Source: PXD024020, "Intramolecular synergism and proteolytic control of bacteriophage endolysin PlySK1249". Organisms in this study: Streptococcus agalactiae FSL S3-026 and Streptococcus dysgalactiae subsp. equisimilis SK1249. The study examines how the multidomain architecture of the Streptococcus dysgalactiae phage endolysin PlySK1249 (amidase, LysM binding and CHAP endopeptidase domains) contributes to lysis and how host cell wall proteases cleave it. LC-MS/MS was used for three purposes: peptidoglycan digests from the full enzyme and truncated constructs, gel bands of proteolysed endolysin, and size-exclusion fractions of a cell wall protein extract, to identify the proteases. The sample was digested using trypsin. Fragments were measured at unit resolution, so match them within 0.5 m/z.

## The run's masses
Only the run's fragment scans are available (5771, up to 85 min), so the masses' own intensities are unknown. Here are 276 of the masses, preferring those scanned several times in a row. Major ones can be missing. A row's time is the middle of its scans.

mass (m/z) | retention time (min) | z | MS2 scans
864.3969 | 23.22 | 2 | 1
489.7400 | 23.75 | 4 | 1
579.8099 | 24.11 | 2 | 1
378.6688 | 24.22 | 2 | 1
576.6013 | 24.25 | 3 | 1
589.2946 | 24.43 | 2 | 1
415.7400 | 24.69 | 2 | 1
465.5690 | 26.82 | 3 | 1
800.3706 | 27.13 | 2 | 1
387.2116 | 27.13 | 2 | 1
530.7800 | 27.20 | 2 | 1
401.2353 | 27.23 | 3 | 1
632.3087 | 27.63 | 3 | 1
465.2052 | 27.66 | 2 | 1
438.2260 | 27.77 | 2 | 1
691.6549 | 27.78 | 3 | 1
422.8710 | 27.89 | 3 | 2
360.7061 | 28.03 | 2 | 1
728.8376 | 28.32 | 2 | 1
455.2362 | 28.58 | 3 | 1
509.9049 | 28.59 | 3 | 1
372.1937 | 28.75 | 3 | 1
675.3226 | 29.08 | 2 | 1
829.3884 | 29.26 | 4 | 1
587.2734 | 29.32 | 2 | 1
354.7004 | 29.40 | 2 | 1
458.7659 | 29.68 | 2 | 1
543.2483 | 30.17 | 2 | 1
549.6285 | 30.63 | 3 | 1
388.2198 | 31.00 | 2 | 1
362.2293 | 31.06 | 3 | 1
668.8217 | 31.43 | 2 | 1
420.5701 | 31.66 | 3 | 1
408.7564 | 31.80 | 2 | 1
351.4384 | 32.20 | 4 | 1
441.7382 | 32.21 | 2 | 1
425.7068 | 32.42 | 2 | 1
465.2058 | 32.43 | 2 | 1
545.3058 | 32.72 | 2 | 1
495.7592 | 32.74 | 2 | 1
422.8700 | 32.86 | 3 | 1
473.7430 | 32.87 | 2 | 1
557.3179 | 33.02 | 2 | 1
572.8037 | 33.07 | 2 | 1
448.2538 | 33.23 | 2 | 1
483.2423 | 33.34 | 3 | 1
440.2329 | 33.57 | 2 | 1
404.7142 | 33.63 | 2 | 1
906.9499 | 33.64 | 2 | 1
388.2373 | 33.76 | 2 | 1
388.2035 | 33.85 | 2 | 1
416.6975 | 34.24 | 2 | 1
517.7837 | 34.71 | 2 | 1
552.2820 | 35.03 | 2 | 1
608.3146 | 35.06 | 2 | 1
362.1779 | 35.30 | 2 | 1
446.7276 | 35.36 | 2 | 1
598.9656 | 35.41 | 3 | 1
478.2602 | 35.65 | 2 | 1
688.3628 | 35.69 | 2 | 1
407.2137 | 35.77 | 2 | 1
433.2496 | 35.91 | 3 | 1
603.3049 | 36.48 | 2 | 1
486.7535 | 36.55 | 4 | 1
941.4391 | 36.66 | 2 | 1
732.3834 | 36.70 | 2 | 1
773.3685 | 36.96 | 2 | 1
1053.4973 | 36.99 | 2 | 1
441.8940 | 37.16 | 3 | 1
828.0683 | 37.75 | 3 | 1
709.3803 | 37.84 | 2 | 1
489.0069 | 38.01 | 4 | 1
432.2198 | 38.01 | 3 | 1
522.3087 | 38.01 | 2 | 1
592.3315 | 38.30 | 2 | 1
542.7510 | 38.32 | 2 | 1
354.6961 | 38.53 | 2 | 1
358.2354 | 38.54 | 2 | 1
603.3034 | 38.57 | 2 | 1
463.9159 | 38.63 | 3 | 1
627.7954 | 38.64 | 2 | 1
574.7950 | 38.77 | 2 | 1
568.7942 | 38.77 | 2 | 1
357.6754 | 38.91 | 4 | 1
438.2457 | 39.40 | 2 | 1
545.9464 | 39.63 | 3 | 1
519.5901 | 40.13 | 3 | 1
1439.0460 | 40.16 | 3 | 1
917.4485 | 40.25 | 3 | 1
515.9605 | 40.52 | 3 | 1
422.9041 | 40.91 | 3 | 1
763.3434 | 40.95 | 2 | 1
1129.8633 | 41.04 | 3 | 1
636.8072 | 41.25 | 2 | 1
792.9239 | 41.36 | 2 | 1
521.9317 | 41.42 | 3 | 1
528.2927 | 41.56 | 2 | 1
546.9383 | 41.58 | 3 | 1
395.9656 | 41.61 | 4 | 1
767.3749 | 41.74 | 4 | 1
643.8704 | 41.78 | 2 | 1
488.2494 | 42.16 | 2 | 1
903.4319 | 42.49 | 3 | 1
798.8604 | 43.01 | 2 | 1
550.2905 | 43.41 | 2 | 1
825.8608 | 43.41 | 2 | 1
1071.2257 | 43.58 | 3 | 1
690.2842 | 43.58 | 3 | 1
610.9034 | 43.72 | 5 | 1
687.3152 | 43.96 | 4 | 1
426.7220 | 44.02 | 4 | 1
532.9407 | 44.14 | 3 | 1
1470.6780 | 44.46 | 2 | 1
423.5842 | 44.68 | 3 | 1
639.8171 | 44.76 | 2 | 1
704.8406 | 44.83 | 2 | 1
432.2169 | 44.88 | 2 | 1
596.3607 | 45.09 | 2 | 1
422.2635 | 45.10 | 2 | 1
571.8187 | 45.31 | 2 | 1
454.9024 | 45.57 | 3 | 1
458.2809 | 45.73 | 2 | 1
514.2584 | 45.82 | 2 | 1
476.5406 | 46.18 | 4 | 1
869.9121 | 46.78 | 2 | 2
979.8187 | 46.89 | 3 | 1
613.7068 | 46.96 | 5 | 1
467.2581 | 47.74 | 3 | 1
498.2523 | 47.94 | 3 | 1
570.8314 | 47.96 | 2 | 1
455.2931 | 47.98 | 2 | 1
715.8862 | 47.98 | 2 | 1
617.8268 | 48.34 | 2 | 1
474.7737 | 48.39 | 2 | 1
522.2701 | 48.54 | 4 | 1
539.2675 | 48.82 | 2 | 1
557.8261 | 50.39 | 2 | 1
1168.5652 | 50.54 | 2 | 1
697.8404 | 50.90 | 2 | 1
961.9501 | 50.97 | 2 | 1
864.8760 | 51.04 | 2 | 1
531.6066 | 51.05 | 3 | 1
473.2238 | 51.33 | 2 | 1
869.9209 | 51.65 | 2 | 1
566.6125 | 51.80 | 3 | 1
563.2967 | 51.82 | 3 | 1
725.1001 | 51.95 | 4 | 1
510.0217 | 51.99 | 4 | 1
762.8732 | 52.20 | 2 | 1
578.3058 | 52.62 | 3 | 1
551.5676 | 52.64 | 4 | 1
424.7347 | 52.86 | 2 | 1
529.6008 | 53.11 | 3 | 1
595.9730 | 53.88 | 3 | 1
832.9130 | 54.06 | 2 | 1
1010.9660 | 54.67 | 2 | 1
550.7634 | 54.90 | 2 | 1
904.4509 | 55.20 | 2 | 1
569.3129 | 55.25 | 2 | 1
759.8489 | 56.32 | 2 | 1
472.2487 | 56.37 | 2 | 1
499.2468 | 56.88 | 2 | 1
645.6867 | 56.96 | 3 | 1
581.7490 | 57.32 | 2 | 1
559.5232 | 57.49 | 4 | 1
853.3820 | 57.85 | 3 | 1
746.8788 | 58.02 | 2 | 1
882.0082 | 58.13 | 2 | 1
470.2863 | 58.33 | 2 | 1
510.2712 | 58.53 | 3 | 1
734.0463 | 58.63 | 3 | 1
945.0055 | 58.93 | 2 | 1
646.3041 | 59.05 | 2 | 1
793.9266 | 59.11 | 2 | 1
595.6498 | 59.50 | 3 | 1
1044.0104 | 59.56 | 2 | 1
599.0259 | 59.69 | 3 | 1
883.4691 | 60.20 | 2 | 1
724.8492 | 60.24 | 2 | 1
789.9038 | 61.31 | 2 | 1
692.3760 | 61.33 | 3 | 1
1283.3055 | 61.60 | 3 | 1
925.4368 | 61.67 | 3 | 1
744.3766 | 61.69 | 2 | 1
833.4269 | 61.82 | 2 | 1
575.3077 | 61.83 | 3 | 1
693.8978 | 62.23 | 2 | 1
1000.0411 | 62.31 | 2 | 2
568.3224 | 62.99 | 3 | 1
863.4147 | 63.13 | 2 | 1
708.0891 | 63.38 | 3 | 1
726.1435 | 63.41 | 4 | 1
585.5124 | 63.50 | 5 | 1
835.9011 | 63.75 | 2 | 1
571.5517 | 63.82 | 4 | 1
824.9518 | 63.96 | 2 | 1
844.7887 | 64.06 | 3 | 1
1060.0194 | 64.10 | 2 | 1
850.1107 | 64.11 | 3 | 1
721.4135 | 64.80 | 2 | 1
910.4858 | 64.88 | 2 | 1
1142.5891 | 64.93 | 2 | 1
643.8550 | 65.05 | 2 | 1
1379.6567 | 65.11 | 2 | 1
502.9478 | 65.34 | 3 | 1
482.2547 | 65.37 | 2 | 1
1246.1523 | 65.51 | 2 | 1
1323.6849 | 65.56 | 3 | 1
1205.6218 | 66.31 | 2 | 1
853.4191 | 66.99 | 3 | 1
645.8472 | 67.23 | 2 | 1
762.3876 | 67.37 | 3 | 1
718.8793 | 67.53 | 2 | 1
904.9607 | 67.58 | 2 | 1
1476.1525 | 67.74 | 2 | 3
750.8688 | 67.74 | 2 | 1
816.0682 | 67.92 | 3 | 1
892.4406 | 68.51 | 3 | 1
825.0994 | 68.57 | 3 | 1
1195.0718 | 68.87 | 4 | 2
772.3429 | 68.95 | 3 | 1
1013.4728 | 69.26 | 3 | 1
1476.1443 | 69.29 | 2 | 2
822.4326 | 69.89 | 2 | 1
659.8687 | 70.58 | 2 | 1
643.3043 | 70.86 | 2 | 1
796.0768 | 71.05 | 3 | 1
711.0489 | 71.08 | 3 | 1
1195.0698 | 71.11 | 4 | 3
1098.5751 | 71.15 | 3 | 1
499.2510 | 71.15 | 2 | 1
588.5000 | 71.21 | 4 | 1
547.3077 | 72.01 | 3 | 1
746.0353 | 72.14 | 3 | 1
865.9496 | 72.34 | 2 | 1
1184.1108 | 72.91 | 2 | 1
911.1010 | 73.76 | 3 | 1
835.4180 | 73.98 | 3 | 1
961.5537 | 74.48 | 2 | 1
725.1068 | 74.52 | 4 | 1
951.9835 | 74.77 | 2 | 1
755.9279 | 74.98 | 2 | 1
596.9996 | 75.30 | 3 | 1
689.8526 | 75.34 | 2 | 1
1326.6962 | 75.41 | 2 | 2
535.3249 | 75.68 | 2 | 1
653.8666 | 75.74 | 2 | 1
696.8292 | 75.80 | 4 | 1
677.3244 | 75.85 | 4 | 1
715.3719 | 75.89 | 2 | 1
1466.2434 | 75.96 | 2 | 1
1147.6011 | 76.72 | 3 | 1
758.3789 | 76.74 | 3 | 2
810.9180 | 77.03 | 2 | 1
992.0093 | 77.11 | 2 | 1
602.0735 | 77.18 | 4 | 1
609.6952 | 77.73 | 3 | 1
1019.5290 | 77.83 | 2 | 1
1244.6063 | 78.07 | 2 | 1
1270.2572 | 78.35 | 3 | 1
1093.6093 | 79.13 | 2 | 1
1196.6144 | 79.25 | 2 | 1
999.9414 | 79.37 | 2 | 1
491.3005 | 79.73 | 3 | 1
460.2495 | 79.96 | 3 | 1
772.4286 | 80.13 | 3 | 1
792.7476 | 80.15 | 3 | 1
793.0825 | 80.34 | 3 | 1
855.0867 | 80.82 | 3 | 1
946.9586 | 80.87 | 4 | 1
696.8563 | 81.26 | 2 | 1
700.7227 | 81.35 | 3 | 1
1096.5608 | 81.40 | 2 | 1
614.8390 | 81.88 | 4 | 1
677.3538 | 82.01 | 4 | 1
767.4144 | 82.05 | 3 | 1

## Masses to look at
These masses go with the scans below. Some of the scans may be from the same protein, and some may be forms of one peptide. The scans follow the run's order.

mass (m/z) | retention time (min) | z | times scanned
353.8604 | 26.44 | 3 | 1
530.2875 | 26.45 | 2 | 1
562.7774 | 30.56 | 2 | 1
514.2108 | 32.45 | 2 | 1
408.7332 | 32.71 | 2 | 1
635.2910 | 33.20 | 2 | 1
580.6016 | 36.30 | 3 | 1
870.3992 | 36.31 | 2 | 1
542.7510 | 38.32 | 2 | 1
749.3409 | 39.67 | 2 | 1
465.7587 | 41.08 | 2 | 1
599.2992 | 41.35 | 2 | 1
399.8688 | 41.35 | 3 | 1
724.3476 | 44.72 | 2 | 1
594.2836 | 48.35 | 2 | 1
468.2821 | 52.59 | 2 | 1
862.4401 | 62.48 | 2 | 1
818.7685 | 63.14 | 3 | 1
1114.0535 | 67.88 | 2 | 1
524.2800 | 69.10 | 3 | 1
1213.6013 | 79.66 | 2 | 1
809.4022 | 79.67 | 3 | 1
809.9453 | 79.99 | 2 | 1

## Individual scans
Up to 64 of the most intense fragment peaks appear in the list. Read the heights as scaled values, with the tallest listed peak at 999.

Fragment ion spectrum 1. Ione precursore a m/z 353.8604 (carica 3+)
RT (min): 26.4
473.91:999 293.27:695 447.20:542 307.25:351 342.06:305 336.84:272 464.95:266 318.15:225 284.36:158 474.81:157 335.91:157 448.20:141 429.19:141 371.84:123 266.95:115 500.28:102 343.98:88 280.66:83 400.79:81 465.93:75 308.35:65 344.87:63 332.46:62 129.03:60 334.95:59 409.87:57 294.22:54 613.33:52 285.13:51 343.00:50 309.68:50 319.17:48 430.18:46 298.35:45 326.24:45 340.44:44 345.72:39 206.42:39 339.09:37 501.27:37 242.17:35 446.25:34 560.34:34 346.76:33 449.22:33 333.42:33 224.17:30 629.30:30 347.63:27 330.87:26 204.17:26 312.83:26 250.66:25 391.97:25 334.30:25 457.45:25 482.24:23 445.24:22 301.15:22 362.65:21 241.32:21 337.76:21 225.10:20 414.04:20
ID: IKEEIENGK
Estimated probability: 0.99
Other possibilities: none found
Peak labels: 204.17 -> y2, 242.17 -> b2, 280.66 -> y5²⁺, 307.25 -> b5²⁺, 318.15 -> y3, 371.84 -> b6²⁺, 400.79 -> y7-H2O²⁺, 429.19 -> b7²⁺ or y4-H2O, 447.20 -> y4, 448.20 -> y4 13C, 464.95 -> y8-H2O²⁺, 473.91 -> y8²⁺, 500.28 -> b4, 501.27 -> b4 13C, 560.34 -> y5, 613.33 -> b5

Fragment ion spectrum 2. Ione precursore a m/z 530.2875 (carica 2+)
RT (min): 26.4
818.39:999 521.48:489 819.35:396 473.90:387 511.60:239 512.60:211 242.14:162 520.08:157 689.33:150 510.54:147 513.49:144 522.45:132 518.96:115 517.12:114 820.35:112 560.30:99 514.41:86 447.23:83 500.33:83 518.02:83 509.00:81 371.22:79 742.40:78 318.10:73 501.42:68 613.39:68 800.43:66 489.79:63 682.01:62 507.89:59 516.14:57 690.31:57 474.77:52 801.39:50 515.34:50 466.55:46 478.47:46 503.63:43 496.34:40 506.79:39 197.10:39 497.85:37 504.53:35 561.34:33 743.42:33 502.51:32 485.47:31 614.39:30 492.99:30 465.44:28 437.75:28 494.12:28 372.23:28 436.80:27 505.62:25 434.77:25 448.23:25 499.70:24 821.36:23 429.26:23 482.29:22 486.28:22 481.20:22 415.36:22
The same neutral mass as scan 1, at another charge and at about the same time. Shared peaks include scan 1's b2, b4, b5, y3, y4, y5 and y8²⁺.
ID: IKEEIENGK
Estimated probability: 0.99
Other possibilities: none found
Peak labels: 242.14 -> b2, 318.10 -> y3, 371.22 -> b3, 372.23 -> b3 13C, 447.23 -> y4, 448.23 -> y4 13C, 473.90 -> y8²⁺, 482.29 -> b4-H2O, 500.33 -> b4, 521.48 -> prec-H2O²⁺, 560.30 -> y5, 561.34 -> y5 13C, 613.39 -> b5, 614.39 -> b5 13C, 689.33 -> y6, 690.31 -> y6 13C, 742.40 -> b6, 743.42 -> b6 13C, 800.43 -> y7-H2O, 818.39 -> y7, 819.35 -> y7 13C

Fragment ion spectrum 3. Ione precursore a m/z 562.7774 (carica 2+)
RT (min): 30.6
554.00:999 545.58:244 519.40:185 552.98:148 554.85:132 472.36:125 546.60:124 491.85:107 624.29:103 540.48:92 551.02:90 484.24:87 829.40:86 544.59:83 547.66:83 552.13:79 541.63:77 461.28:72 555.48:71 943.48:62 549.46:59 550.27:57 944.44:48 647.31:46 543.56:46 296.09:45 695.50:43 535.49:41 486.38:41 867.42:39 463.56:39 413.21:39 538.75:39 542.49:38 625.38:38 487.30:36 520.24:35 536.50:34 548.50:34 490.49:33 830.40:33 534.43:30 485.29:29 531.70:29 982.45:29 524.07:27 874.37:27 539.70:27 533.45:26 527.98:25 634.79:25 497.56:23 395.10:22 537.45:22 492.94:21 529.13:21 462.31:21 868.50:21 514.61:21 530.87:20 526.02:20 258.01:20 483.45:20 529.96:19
ID: QETAAYQVSK
Estimated probability: 0.35
Other possibilities: none found
Peak labels: 258.01 -> b2, 413.21 -> b4-NH3, 461.28 -> y4, 462.31 -> y4 13C, 484.24 -> b5-NH3, 485.29 -> b5-NH3 13C, 554.00 -> prec-H2O²⁺, 624.29 -> y5, 625.38 -> y5 13C, 647.31 -> b6-NH3, 695.50 -> y6, 867.42 -> y8, 868.50 -> y8 13C, 874.37 -> b8-NH3

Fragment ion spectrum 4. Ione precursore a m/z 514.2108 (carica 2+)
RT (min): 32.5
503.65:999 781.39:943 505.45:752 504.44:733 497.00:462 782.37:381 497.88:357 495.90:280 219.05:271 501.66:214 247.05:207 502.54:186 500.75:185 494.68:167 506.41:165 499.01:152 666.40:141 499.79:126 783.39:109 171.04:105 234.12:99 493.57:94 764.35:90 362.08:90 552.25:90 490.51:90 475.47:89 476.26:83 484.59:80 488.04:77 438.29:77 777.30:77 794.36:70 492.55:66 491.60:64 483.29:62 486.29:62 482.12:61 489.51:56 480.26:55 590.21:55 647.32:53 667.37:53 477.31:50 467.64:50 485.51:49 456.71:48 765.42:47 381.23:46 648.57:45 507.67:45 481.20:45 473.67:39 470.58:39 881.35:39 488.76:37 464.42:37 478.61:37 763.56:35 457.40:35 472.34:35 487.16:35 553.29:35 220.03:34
ID: DMDNNGFSK
Estimated probability: 0.99
Other possibilities: none found
Peak labels: 219.05 -> a2, 234.12 -> y2, 247.05 -> b2, 362.08 -> b3, 381.23 -> y3, 438.29 -> y4, 456.71 -> y8²⁺, 505.45 -> prec-H2O²⁺, 552.25 -> y5, 553.29 -> y5 13C, 590.21 -> b5, 647.32 -> b6, 666.40 -> y6, 667.37 -> y6 13C, 764.35 -> y7-NH3, 765.42 -> y7-NH3 13C, 777.30 -> b7-NH3, 781.39 -> y7, 782.37 -> y7 13C, 794.36 -> b7, 881.35 -> b8

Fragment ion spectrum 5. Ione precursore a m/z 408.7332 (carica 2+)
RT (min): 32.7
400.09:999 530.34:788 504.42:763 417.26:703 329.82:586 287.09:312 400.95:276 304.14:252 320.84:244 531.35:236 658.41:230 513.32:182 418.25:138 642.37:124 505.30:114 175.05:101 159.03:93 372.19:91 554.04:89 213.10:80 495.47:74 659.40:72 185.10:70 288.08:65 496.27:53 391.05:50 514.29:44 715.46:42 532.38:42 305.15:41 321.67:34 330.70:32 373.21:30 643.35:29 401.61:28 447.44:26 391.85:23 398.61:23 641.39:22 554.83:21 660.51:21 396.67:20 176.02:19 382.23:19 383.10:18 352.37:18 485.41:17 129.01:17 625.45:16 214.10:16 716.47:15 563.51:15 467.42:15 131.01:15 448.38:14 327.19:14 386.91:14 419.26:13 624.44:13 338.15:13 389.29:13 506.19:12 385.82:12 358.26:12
ID: TGQILER
Estimated probability: 0.99
Other possibilities: none found
Peak labels: 159.03 -> b2, 175.05 -> y1, 287.09 -> b3, 304.14 -> y2, 320.84 -> y5-H2O²⁺, 329.82 -> y5²⁺, 372.19 -> a4, 417.26 -> y3, 418.25 -> y3 13C, 513.32 -> b5, 514.29 -> b5 13C, 530.34 -> y4, 531.35 -> y4 13C, 641.39 -> y5-NH3, 642.37 -> b6, 643.35 -> b6 13C, 658.41 -> y5, 659.40 -> y5 13C, 715.46 -> y6, 716.47 -> y6 13C

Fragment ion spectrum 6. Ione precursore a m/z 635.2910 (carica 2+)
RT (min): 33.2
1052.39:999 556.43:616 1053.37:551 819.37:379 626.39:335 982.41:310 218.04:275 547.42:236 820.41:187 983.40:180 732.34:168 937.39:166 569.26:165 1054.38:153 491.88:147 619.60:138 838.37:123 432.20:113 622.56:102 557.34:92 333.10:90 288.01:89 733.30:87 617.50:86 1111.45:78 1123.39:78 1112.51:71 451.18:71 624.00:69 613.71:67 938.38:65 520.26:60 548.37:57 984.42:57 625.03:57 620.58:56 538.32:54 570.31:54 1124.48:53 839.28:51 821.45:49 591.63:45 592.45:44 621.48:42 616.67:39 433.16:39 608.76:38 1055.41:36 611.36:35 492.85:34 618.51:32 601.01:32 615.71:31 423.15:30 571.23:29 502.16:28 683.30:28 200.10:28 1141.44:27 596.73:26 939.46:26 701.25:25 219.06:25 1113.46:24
ID: SAEYSYHVDAK
Estimated probability: 0.99
Other possibilities: none found
Peak labels: 200.10 -> y2-H2O, 218.04 -> y2, 288.01 -> b3, 333.10 -> y3, 423.15 -> a4, 432.20 -> y4, 451.18 -> b4, 491.88 -> y8²⁺, 520.26 -> b5-H2O, 538.32 -> b5, 547.42 -> y9-H2O²⁺, 556.43 -> y9²⁺, 569.26 -> y5, 570.31 -> y5 13C, 626.39 -> prec-H2O²⁺, 683.30 -> b6-H2O, 701.25 -> b6, 732.34 -> y6, 733.30 -> y6 13C, 819.37 -> y7, 820.41 -> y7 13C, 838.37 -> b7, 839.28 -> b7 13C, 937.39 -> b8, 938.38 -> b8 13C, 982.41 -> y8, 983.40 -> y8 13C, 1052.39 -> b9, 1053.37 -> b9 13C, 1111.45 -> y9, 1123.39 -> b10, 1124.48 -> b10 13C

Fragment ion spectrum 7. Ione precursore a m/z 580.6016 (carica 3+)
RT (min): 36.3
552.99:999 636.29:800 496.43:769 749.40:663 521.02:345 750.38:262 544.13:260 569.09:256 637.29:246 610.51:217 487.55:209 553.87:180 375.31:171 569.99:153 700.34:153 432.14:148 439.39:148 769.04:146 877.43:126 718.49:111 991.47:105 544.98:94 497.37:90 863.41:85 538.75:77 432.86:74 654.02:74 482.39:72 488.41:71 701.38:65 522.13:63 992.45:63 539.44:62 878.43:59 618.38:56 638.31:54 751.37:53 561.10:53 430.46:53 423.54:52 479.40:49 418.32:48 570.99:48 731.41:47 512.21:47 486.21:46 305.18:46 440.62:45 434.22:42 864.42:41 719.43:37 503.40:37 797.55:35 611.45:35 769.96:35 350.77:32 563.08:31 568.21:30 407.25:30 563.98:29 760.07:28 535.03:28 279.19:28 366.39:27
ID: NKNEVDYQIDSETGK
Estimated probability: 0.90
Other possibilities: none found
Peak labels: 305.18 -> y3, 375.31 -> y7²⁺, 432.14 -> b7²⁺, 434.22 -> y4, 439.39 -> y8²⁺, 486.21 -> b4, 496.43 -> b8²⁺, 521.02 -> y9²⁺, 552.99 -> b9²⁺, 610.51 -> b10²⁺, 636.29 -> y6, 637.29 -> y6 13C, 700.34 -> b6, 701.38 -> b6 13C, 718.49 -> b12²⁺, 731.41 -> y7-H2O, 749.40 -> y7 or y13²⁺, 769.04 -> b13²⁺, 797.55 -> b14²⁺, 863.41 -> b7, 864.42 -> b7 13C, 877.43 -> y8, 878.43 -> y8 13C, 991.47 -> b8, 992.45 -> b8 13C

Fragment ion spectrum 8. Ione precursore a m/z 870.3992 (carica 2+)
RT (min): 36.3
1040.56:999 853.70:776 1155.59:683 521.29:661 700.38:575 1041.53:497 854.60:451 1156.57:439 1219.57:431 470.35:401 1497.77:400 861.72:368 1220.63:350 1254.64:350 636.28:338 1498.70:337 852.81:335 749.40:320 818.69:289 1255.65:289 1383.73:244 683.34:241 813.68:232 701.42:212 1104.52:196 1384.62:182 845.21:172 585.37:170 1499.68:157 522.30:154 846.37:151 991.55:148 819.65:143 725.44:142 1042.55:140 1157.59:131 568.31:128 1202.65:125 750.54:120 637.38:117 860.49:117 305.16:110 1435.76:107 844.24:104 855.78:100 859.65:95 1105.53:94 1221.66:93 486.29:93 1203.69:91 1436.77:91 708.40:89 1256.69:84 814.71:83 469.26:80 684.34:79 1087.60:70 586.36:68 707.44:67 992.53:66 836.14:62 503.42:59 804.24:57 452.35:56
Same neutral mass as scan 7, at another charge and at about the same time. Shared peaks include scan 7's b4, b6, b8, y3 and y6.
ID: NKNEVDYQIDSETGK
Estimated probability: 0.90
Other possibilities: none found
Peak labels: 305.16 -> y3, 469.26 -> b4-NH3, 486.29 -> b4, 503.42 -> y5-H2O, 521.29 -> y5, 522.30 -> y5 13C, 568.31 -> b5-NH3, 585.37 -> b5, 586.36 -> b5 13C, 636.28 -> y6, 637.38 -> y6 13C, 683.34 -> b6-NH3, 684.34 -> b6-NH3 13C, 700.38 -> b6, 701.42 -> b6 13C, 749.40 -> y7, 750.54 -> y7 13C, 813.68 -> y14²⁺, 860.49 -> y8-NH3, 861.72 -> prec-H2O²⁺, 991.55 -> b8, 992.53 -> b8 13C, 1040.56 -> y9, 1041.53 -> y9 13C, 1087.60 -> b9-NH3, 1104.52 -> b9, 1105.53 -> b9 13C, 1155.59 -> y10, 1156.57 -> y10 13C, 1202.65 -> b10-NH3, 1203.69 -> b10-NH3 13C, 1219.57 -> b10, 1220.63 -> b10 13C, 1254.64 -> y11, 1255.65 -> y11 13C, 1383.73 -> y12, 1384.62 -> y12 13C, 1435.76 -> b12, 1436.77 -> b12 13C, 1497.77 -> y13, 1498.70 -> y13 13C

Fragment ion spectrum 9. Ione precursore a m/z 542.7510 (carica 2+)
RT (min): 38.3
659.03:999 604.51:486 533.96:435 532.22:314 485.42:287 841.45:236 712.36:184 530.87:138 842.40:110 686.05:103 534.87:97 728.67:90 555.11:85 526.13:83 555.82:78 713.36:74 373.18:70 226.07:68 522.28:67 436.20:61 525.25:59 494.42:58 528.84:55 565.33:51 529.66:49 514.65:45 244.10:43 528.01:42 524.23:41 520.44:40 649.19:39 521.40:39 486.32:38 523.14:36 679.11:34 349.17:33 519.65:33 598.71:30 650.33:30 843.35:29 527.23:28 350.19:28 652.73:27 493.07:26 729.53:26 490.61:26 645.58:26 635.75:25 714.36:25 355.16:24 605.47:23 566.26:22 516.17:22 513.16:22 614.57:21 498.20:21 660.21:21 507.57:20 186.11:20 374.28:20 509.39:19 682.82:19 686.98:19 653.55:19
ID: DKEFENFR
Estimated probability: 0.90
Other possibilities: none found
Peak labels: 226.07 -> b2-H2O, 244.10 -> b2, 355.16 -> b3-H2O, 373.18 -> b3, 374.28 -> b3 13C, 436.20 -> y3, 485.42 -> y7²⁺, 533.96 -> prec-H2O²⁺, 565.33 -> y4, 566.26 -> y4 13C, 712.36 -> y5, 713.36 -> y5 13C, 841.45 -> y6, 842.40 -> y6 13C

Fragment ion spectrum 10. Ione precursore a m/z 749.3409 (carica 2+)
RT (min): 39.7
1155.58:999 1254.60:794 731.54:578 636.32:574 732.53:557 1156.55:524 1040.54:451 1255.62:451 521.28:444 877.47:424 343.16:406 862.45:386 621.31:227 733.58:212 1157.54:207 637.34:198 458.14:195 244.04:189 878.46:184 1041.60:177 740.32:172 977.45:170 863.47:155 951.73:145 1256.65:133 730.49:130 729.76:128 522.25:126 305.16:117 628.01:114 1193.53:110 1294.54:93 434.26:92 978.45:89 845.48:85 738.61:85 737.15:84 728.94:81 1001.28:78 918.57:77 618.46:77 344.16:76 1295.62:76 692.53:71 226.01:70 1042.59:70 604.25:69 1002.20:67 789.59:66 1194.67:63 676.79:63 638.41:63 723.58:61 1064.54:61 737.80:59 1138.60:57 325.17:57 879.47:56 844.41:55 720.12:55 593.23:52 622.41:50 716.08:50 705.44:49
Relative to scan 7, the neutral mass is about 242.12 Da lighter. The peaks in common include scan 7's y3, y4, y6 and y8. Moved by the same mass: scan 7's b4 to 244.04 (b2 here), b6 to 458.14 (b4 here), b7 to 621.31 (b5 here).
ID: NEVDYQIDSETGK
Estimated probability: 0.99
Other possibilities: none found
Peak labels: 226.01 -> b2-H2O, 244.04 -> b2, 305.16 -> y3, 325.17 -> b3-H2O, 343.16 -> b3, 434.26 -> y4, 458.14 -> b4, 521.28 -> y5, 522.25 -> y5 13C, 593.23 -> a5, 604.25 -> b5-NH3, 621.31 -> b5, 622.41 -> b5 13C, 628.01 -> y11²⁺, 636.32 -> y6, 637.34 -> y6 13C, 692.53 -> y12²⁺, 740.32 -> prec-H2O²⁺, 844.41 -> b7-H2O, 845.48 -> b7-NH3, 862.45 -> b7, 863.47 -> b7 13C, 877.47 -> y8, 878.46 -> y8 13C, 977.45 -> b8, 978.45 -> b8 13C, 1040.54 -> y9, 1041.60 -> y9 13C, 1064.54 -> b9, 1138.60 -> y10-NH3, 1155.58 -> y10, 1156.55 -> y10 13C, 1193.53 -> b10, 1194.67 -> b10 13C, 1254.60 -> y11, 1255.62 -> y11 13C, 1294.54 -> b11, 1295.62 -> b11 13C

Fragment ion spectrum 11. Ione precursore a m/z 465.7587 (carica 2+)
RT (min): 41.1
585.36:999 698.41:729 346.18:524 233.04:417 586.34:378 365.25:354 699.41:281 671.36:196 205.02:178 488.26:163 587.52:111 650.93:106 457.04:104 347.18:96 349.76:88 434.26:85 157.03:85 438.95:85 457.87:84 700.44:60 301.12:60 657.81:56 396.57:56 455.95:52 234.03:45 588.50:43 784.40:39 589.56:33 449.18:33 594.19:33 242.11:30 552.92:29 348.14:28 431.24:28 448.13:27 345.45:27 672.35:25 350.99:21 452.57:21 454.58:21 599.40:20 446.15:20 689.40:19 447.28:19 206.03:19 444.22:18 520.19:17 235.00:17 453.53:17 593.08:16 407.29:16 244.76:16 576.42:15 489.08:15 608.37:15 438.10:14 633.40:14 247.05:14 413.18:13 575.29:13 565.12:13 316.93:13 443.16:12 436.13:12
ID: TMIPNNIK
Estimated probability: 0.75
Other possibilities: none found
Peak labels: 205.02 -> a2, 233.04 -> b2, 242.11 -> y2-H2O, 346.18 -> b3, 349.76 -> y6²⁺, 457.04 -> prec-H2O²⁺, 488.26 -> y4, 489.08 -> y4 13C, 585.36 -> y5, 586.34 -> y5 13C, 671.36 -> b6, 672.35 -> b6 13C, 698.41 -> y6, 699.41 -> y6 13C, 784.40 -> b7

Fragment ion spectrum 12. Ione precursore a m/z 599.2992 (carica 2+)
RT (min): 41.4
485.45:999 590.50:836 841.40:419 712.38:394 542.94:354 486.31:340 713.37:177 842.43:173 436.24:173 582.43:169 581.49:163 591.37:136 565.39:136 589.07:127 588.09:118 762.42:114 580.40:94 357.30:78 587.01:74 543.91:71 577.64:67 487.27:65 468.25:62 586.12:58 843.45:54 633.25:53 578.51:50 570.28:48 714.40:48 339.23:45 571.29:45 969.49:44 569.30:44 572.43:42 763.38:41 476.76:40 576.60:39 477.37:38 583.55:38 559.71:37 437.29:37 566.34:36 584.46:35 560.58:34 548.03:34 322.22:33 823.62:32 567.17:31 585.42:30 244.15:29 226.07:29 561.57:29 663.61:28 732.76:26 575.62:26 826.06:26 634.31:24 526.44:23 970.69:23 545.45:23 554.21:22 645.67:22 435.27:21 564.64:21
Relative to scan 9, this peptide measures about 113.10 Da heavier. Recurring here: that scan's y3, y4, y5, y6 and y7²⁺. Shifted by that mass: scan 9's b2 to 357.30 (b3 here).
ID: IDKEFENFR
Estimated probability: 0.99
Other possibilities: none found
Peak labels: 322.22 -> y2, 339.23 -> b3-H2O, 357.30 -> b3, 436.24 -> y3, 437.29 -> y3 13C, 468.25 -> b4-H2O, 485.45 -> y7²⁺, 542.94 -> y8²⁺, 565.39 -> y4, 566.34 -> y4 13C, 590.50 -> prec-H2O²⁺, 712.38 -> y5, 713.37 -> y5 13C, 762.42 -> b6, 763.38 -> b6 13C, 841.40 -> y6, 842.43 -> y6 13C, 969.49 -> y7, 970.69 -> y7 13C

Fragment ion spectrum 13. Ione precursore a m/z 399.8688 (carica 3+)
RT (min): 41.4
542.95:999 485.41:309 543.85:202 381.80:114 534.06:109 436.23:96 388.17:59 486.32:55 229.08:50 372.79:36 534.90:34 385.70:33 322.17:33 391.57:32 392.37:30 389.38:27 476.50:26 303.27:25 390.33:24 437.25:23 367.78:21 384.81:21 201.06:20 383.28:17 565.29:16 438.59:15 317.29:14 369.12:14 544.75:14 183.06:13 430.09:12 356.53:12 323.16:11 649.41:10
The same neutral mass as scan 12, in a different charge state and at about the same time. The peaks in common include that scan's y2, y3, y4, y7²⁺ and y8²⁺.
ID: IDKEFENFR
Estimated probability: 0.99
Other possibilities: none found
Peak labels: 229.08 -> b2, 322.17 -> y2, 372.79 -> b6-H2O²⁺, 381.80 -> b6²⁺, 436.23 -> y3, 437.25 -> y3 13C, 485.41 -> y7²⁺, 534.06 -> y8-H2O²⁺ or y8-NH3²⁺, 542.95 -> y8²⁺, 565.29 -> y4

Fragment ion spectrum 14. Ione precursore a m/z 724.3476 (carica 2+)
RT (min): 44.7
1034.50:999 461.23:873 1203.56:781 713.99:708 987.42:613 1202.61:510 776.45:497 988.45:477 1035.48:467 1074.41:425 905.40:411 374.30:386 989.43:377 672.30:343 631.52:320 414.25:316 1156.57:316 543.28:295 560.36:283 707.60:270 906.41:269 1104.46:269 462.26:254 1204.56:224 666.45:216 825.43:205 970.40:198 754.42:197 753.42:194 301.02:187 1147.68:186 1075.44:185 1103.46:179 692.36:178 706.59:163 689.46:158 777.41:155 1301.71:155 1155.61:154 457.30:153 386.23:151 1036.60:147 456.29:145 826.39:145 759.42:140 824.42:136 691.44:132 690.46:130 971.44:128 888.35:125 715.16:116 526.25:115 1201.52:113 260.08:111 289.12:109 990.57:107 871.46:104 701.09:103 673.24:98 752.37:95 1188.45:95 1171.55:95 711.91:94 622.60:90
ID: DANIEESEVSNLK
Estimated probability: 0.99
Other possibilities: none found
Peak labels: 260.08 -> y2, 301.02 -> b3, 374.30 -> y3, 386.23 -> a4, 414.25 -> b4, 461.23 -> y4, 462.26 -> y4 13C, 526.25 -> b5-NH3, 543.28 -> b5, 560.36 -> y5, 631.52 -> y11²⁺, 672.30 -> b6, 673.24 -> b6 13C, 689.46 -> y6, 759.42 -> b7 or y7-NH3, 776.45 -> y7, 777.41 -> y7 13C, 888.35 -> b8, 905.40 -> y8, 906.41 -> y8 13C, 970.40 -> b9-NH3, 971.44 -> b9-NH3 13C, 987.42 -> b9, 988.45 -> b9 13C, 1034.50 -> y9, 1035.48 -> y9 13C, 1074.41 -> b10, 1075.44 -> b10 13C, 1147.68 -> y10, 1171.55 -> b11-NH3, 1188.45 -> b11, 1301.71 -> b12

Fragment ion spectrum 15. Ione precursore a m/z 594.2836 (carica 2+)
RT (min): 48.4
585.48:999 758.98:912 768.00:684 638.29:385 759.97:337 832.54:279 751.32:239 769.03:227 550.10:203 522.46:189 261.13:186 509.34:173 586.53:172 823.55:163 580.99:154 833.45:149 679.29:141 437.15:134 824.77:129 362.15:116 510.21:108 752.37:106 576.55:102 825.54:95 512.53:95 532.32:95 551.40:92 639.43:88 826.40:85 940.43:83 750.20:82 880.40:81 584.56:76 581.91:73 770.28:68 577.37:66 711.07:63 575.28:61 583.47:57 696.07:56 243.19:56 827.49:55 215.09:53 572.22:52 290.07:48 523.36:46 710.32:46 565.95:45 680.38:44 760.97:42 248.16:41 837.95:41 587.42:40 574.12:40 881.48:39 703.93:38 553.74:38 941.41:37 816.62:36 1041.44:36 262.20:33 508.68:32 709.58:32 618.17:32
ID: GSYEIEFNTK
Estimated probability: 0.99
Other possibilities: none found
Peak labels: 248.16 -> y2, 290.07 -> b3-H2O, 362.15 -> y3, 437.15 -> b4, 509.34 -> y4, 522.46 -> y8²⁺, 532.32 -> b5-H2O, 550.10 -> b5, 565.95 -> y9²⁺, 585.48 -> prec-H2O²⁺, 638.29 -> y5, 639.43 -> y5 13C, 679.29 -> b6, 680.38 -> b6 13C, 751.32 -> y6, 752.37 -> y6 13C, 880.40 -> y7, 881.48 -> y7 13C, 940.43 -> b8, 941.41 -> b8 13C, 1041.44 -> b9

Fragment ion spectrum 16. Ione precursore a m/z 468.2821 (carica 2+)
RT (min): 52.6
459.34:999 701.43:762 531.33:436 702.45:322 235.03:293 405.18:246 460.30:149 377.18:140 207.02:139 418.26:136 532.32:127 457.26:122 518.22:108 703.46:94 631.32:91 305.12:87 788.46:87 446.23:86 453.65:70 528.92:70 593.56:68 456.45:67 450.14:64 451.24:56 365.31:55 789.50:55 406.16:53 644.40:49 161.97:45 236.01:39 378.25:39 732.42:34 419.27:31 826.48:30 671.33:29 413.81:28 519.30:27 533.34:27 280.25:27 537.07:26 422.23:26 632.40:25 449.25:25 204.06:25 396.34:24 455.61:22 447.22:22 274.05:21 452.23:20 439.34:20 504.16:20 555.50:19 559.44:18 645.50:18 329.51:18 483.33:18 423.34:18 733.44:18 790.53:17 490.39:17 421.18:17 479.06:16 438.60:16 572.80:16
ID: FSGIILTGK
Estimated probability: 0.99
Other possibilities: none found
Peak labels: 204.06 -> y2, 207.02 -> a2, 235.03 -> b2, 274.05 -> b3-H2O, 305.12 -> y3, 377.18 -> a4, 405.18 -> b4, 406.16 -> b4 13C, 418.26 -> y4, 419.27 -> y4 13C, 459.34 -> prec-H2O²⁺, 518.22 -> b5, 519.30 -> b5 13C, 531.33 -> y5, 532.32 -> y5 13C, 631.32 -> b6, 632.40 -> b6 13C, 644.40 -> y6, 645.50 -> y6 13C, 701.43 -> y7, 702.45 -> y7 13C, 732.42 -> b7, 733.44 -> b7 13C, 788.46 -> y8

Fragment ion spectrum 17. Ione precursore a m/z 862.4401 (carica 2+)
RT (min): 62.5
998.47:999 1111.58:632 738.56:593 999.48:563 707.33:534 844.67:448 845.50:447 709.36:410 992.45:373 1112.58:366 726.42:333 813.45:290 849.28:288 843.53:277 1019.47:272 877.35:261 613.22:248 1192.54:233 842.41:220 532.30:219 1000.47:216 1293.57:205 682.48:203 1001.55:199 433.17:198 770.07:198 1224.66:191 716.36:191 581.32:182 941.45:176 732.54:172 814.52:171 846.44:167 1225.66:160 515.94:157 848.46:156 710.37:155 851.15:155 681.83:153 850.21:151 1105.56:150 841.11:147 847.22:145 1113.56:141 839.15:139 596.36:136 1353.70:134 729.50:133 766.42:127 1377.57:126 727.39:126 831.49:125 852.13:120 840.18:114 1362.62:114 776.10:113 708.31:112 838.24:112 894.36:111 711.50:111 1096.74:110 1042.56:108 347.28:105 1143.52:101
ID: NAGQEILGQMTYASLK
Estimated probability: 0.99
Other possibilities: none found
Peak labels: 347.28 -> y3, 581.32 -> y5, 596.36 -> b6-NH3, 613.22 -> b6, 682.48 -> y6, 709.36 -> b7-NH3, 710.37 -> b7-NH3 13C, 726.42 -> b7, 727.39 -> b7 13C, 766.42 -> b8-NH3, 770.07 -> y14²⁺, 813.45 -> y7, 814.52 -> y7 13C, 894.36 -> b9-NH3, 941.45 -> y8, 998.47 -> y9, 999.48 -> y9 13C, 1042.56 -> b10, 1111.58 -> y10, 1112.58 -> y10 13C, 1143.52 -> b11, 1224.66 -> y11, 1225.66 -> y11 13C, 1353.70 -> y12, 1377.57 -> b13

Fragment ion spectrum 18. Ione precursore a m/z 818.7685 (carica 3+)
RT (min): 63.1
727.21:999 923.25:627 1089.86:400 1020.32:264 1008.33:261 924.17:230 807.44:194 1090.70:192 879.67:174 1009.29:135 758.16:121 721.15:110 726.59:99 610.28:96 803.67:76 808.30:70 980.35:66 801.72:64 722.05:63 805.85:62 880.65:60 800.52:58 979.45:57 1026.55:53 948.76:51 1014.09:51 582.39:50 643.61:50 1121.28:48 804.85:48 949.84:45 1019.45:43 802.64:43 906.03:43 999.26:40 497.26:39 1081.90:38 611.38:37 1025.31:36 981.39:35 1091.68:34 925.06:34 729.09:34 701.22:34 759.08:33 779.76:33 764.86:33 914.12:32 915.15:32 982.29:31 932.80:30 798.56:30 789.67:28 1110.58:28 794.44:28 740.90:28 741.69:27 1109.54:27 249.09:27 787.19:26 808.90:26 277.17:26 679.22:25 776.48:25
ID: YIYGLSNENDPIFTTAVAKPIK
Estimated probability: 0.90
Other possibilities: none found
Peak labels: 277.17 -> b2, 497.26 -> b4, 610.28 -> b5, 611.38 -> b5 13C, 643.61 -> y12²⁺, 721.15 -> y20-H2O³⁺ or y20-NH3³⁺, 726.59 -> y7, 727.21 -> y20³⁺, 758.16 -> y14²⁺, 879.67 -> y16²⁺, 923.25 -> y17²⁺, 1008.33 -> y19²⁺, 1089.86 -> y20²⁺

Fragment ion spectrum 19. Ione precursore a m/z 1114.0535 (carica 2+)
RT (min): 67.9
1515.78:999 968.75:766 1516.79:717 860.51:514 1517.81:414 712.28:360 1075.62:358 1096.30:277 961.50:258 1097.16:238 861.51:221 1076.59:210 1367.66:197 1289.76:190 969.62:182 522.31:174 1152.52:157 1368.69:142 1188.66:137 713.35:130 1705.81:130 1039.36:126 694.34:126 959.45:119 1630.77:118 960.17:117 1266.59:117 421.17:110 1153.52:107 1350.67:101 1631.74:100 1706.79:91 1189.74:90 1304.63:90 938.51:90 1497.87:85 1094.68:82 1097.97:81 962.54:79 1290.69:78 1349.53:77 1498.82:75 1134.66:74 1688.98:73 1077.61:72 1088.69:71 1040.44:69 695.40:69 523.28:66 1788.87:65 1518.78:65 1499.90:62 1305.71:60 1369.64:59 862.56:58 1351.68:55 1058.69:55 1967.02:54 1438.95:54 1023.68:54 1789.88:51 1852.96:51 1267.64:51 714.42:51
ID: YQFGTDPETLNTPQIFIDK
Estimated probability: 0.99
Other possibilities: none found
Peak labels: 421.17 -> b3-H2O, 522.31 -> y4, 523.28 -> y4 13C, 694.34 -> b6-H2O, 712.28 -> b6, 713.35 -> b6 13C, 860.51 -> y7, 861.51 -> y7 13C, 938.51 -> b8, 959.45 -> y17-H2O²⁺, 961.50 -> y8, 962.54 -> y8 13C, 968.75 -> y17²⁺, 1023.68 -> y18-H2O²⁺, 1039.36 -> b9, 1040.44 -> b9 13C, 1058.69 -> y9-NH3, 1075.62 -> y9, 1076.59 -> y9 13C, 1134.66 -> b10-H2O, 1152.52 -> b10, 1153.52 -> b10 13C, 1188.66 -> y10, 1189.74 -> y10 13C, 1266.59 -> b11, 1267.64 -> b11 13C, 1289.76 -> y11, 1290.69 -> y11 13C, 1349.53 -> b12-H2O, 1350.67 -> b12-NH3, 1351.68 -> b12-NH3 13C, 1367.66 -> b12, 1368.69 -> b12 13C, 1497.87 -> y13-H2O, 1515.78 -> y13, 1516.79 -> y13 13C, 1630.77 -> y14, 1631.74 -> y14 13C, 1705.81 -> b15, 1706.79 -> b15 13C, 1788.87 -> y16, 1789.88 -> y16 13C, 1852.96 -> b16

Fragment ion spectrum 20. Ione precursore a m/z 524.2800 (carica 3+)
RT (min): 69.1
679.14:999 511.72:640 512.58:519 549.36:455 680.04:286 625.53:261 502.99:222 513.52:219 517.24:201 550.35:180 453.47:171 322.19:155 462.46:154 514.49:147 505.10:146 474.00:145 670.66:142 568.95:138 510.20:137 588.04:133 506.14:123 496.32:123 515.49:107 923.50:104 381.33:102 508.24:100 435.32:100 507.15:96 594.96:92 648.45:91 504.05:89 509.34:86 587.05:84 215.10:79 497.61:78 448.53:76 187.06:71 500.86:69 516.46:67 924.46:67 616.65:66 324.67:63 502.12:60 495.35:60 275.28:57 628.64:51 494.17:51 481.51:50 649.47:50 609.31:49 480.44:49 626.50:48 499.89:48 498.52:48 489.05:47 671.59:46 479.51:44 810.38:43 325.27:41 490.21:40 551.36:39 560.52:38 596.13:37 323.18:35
ID: DVTEHIDIVNIFR
Estimated probability: 0.99
Other possibilities: none found
Peak labels: 187.06 -> a2, 215.10 -> b2, 275.28 -> y4²⁺, 322.19 -> y2, 381.33 -> y6²⁺, 435.32 -> y3, 462.46 -> b8²⁺, 495.35 -> y8²⁺, 502.99 -> b9-H2O²⁺, 511.72 -> b9²⁺, 549.36 -> y4, 550.35 -> y4 13C, 568.95 -> b10²⁺, 625.53 -> b11²⁺, 628.64 -> y10²⁺, 648.45 -> y5, 649.47 -> y5 13C, 679.14 -> y11²⁺, 810.38 -> b7, 923.50 -> b8, 924.46 -> b8 13C

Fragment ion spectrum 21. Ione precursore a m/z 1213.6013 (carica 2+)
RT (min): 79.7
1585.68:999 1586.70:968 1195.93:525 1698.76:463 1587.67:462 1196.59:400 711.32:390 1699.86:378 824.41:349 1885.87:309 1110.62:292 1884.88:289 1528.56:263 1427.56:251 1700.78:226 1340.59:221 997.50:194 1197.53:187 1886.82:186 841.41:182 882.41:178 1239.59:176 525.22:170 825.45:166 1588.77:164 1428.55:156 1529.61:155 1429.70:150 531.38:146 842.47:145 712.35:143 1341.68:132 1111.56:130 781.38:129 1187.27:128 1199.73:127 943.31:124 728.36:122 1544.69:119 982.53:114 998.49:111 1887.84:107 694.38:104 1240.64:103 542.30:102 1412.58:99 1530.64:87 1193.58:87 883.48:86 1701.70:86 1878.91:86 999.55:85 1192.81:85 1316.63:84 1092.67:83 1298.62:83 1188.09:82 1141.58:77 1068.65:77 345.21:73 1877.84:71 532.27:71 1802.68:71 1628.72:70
ID: QNWLWIGTSTELDTSYWPTK
Estimated probability: 0.90
Other possibilities: none found
Peak labels: 345.21 -> y3, 525.22 -> b4-NH3, 531.38 -> y4, 542.30 -> b4, 694.38 -> y5, 711.32 -> b5-NH3, 712.35 -> b5-NH3 13C, 728.36 -> b5, 781.38 -> y6, 824.41 -> b6-NH3, 825.45 -> b6-NH3 13C, 841.41 -> b6, 882.41 -> y7, 883.48 -> y7 13C, 982.53 -> b8-NH3, 997.50 -> y8, 998.49 -> y8 13C, 1068.65 -> b9-H2O, 1092.67 -> y18²⁺, 1110.62 -> y9, 1111.56 -> y9 13C, 1239.59 -> y10, 1240.64 -> y10 13C, 1298.62 -> b11-H2O, 1316.63 -> b11, 1340.59 -> y11, 1341.68 -> y11 13C, 1412.58 -> b12-NH3, 1427.56 -> y12, 1428.55 -> y12 13C, 1429.70 -> b12, 1528.56 -> y13, 1529.61 -> y13 13C, 1544.69 -> b13, 1585.68 -> y14, 1586.70 -> y14 13C, 1628.72 -> b14-NH3, 1698.76 -> y15, 1699.86 -> y15 13C, 1877.84 -> b16-H2O, 1878.91 -> b16-H2O 13C, 1884.88 -> y16, 1885.87 -> y16 13C

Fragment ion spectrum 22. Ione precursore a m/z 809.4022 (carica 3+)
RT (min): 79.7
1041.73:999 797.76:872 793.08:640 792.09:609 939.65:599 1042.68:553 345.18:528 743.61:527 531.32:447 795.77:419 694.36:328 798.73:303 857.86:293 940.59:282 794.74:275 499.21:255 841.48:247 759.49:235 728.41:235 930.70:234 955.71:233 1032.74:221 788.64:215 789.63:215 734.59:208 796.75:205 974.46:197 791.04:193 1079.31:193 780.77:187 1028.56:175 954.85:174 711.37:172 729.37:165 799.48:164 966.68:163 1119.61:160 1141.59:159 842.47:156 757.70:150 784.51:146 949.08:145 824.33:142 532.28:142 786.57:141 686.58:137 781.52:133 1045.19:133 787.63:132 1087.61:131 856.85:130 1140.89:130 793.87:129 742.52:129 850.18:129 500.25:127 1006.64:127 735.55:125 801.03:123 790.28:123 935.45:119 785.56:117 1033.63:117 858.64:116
The same neutral mass as scan 21, at another charge and at about the same time. Recurring here: scan 21's b5, b6, y3, y4, y5 and y6.
ID: QNWLWIGTSTELDTSYWPTK
Estimated probability: 0.90
Other possibilities: none found
Peak labels: 345.18 -> y3, 499.21 -> y8²⁺, 531.32 -> y4, 532.28 -> y4 13C, 694.36 -> y5, 711.37 -> b5-NH3, 728.41 -> b5, 781.52 -> y6, 841.48 -> b6, 842.47 -> b6 13C, 850.18 -> y15²⁺, 939.65 -> b16-H2O²⁺, 1041.73 -> b17²⁺

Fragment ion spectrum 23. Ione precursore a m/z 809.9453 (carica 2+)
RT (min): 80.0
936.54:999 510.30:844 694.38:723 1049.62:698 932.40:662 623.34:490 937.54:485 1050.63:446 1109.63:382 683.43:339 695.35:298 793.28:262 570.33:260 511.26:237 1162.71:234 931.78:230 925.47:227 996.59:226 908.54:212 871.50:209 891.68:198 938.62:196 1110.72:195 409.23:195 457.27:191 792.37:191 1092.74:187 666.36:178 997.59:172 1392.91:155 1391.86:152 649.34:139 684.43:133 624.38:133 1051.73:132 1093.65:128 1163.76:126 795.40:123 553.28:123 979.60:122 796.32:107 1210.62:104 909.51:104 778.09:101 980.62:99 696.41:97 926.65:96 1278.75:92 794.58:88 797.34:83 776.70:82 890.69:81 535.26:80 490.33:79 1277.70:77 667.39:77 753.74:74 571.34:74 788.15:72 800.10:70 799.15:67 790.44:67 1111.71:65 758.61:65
ID: LNNDLIEIAITFDK
Estimated probability: 0.90
Other possibilities: none found
Peak labels: 409.23 -> y3, 457.27 -> b4, 510.30 -> y4, 511.26 -> y4 13C, 553.28 -> b5-NH3, 570.33 -> b5, 571.34 -> b5 13C, 623.34 -> y5, 624.38 -> y5 13C, 666.36 -> b6-NH3, 667.39 -> b6-NH3 13C, 683.43 -> b6, 684.43 -> b6 13C, 694.38 -> y6, 695.35 -> y6 13C, 753.74 -> y13²⁺, 790.44 -> y7-NH3, 795.40 -> b7-NH3, 908.54 -> b8-NH3, 909.51 -> b8-NH3 13C, 925.47 -> b8, 926.65 -> b8 13C, 936.54 -> y8, 937.54 -> y8 13C, 979.60 -> b9-NH3, 996.59 -> b9, 997.59 -> b9 13C, 1049.62 -> y9, 1050.63 -> y9 13C, 1109.63 -> b10, 1110.72 -> b10 13C, 1162.71 -> y10, 1163.76 -> y10 13C, 1210.62 -> b11, 1277.70 -> y11, 1391.86 -> y12, 1392.91 -> y12 13C

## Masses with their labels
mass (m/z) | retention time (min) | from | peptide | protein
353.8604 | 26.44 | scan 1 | IKEEIENGK | Peptidase (A0A0E1EGS4)
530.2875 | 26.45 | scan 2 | IKEEIENGK | Peptidase (A0A0E1EGS4)
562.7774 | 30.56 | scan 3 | QETAAYQVSK (only a guess) | yccU, if the peptide is right
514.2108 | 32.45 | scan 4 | DMDNNGFSK | Peptidase (A0A0E1EGS4)
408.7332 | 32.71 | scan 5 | TGQILER | Peptidase (A0A0E1EGS4)
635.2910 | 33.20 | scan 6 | SAEYSYHVDAK | Peptidase (A0A0E1EGS4)
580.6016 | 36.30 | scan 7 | NKNEVDYQIDSETGK | Peptidase (A0A0E1EGS4)
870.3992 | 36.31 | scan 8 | NKNEVDYQIDSETGK | Peptidase (A0A0E1EGS4)
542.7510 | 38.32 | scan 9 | DKEFENFR | Peptidase (A0A0E1EGS4)
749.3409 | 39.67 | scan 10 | NEVDYQIDSETGK | Peptidase (A0A0E1EGS4)
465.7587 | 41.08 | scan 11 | TMIPNNIK (uncertain) | Membrane protein (A0AB38VP59), if the peptide is right
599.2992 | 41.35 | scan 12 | IDKEFENFR | Peptidase (A0A0E1EGS4)
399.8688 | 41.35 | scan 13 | IDKEFENFR | Peptidase (A0A0E1EGS4)
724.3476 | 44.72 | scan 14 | DANIEESEVSNLK | Peptidase (A0A0E1EGS4)
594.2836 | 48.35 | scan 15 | GSYEIEFNTK | Peptidase (A0A0E1EGS4)
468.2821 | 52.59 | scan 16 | FSGIILTGK | Membrane protein (A0AB38VP59)
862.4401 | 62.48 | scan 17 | NAGQEILGQMTYASLK | yccU
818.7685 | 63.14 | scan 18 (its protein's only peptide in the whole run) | YIYGLSNENDPIFTTAVAKPIK | argR (rests on one peptide)
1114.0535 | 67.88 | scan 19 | YQFGTDPETLNTPQIFIDK | Membrane protein (A0AB38VP59)
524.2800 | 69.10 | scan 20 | DVTEHIDIVNIFR | yccU
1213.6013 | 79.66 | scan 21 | QNWLWIGTSTELDTSYWPTK | Membrane protein (A0AB38VP59)
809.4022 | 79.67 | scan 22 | QNWLWIGTSTELDTSYWPTK | Membrane protein (A0AB38VP59)
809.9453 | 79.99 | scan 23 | LNNDLIEIAITFDK | Membrane protein (A0AB38VP59)

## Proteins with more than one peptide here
- Scans 1, 2, 4, 5, 6, 7, 8, 9, 10, 12, 13, 14 and 15: 10 peptides of Peptidase (AX245_05400, A0A0E1EGS4). These scans cover residues 57-102, 130-151 and 163-177 of its 188 residues.
- Scans 16, 19, 21, 22 and 23: 4 peptides of Membrane protein (NCTC8184_02239, A0AB38VP59). These scans cover residues 166-179, 196-234 and 274-282 of its 315 residues. Scan 11 may belong here too.
- Scans 17 and 20: 2 peptides of Succinyl-CoA synthetase, alpha subunit-related enzymes (yccU, A0AB74H869). These scans cover residues 57-85 of its 146 residues. Scan 3 may belong here too.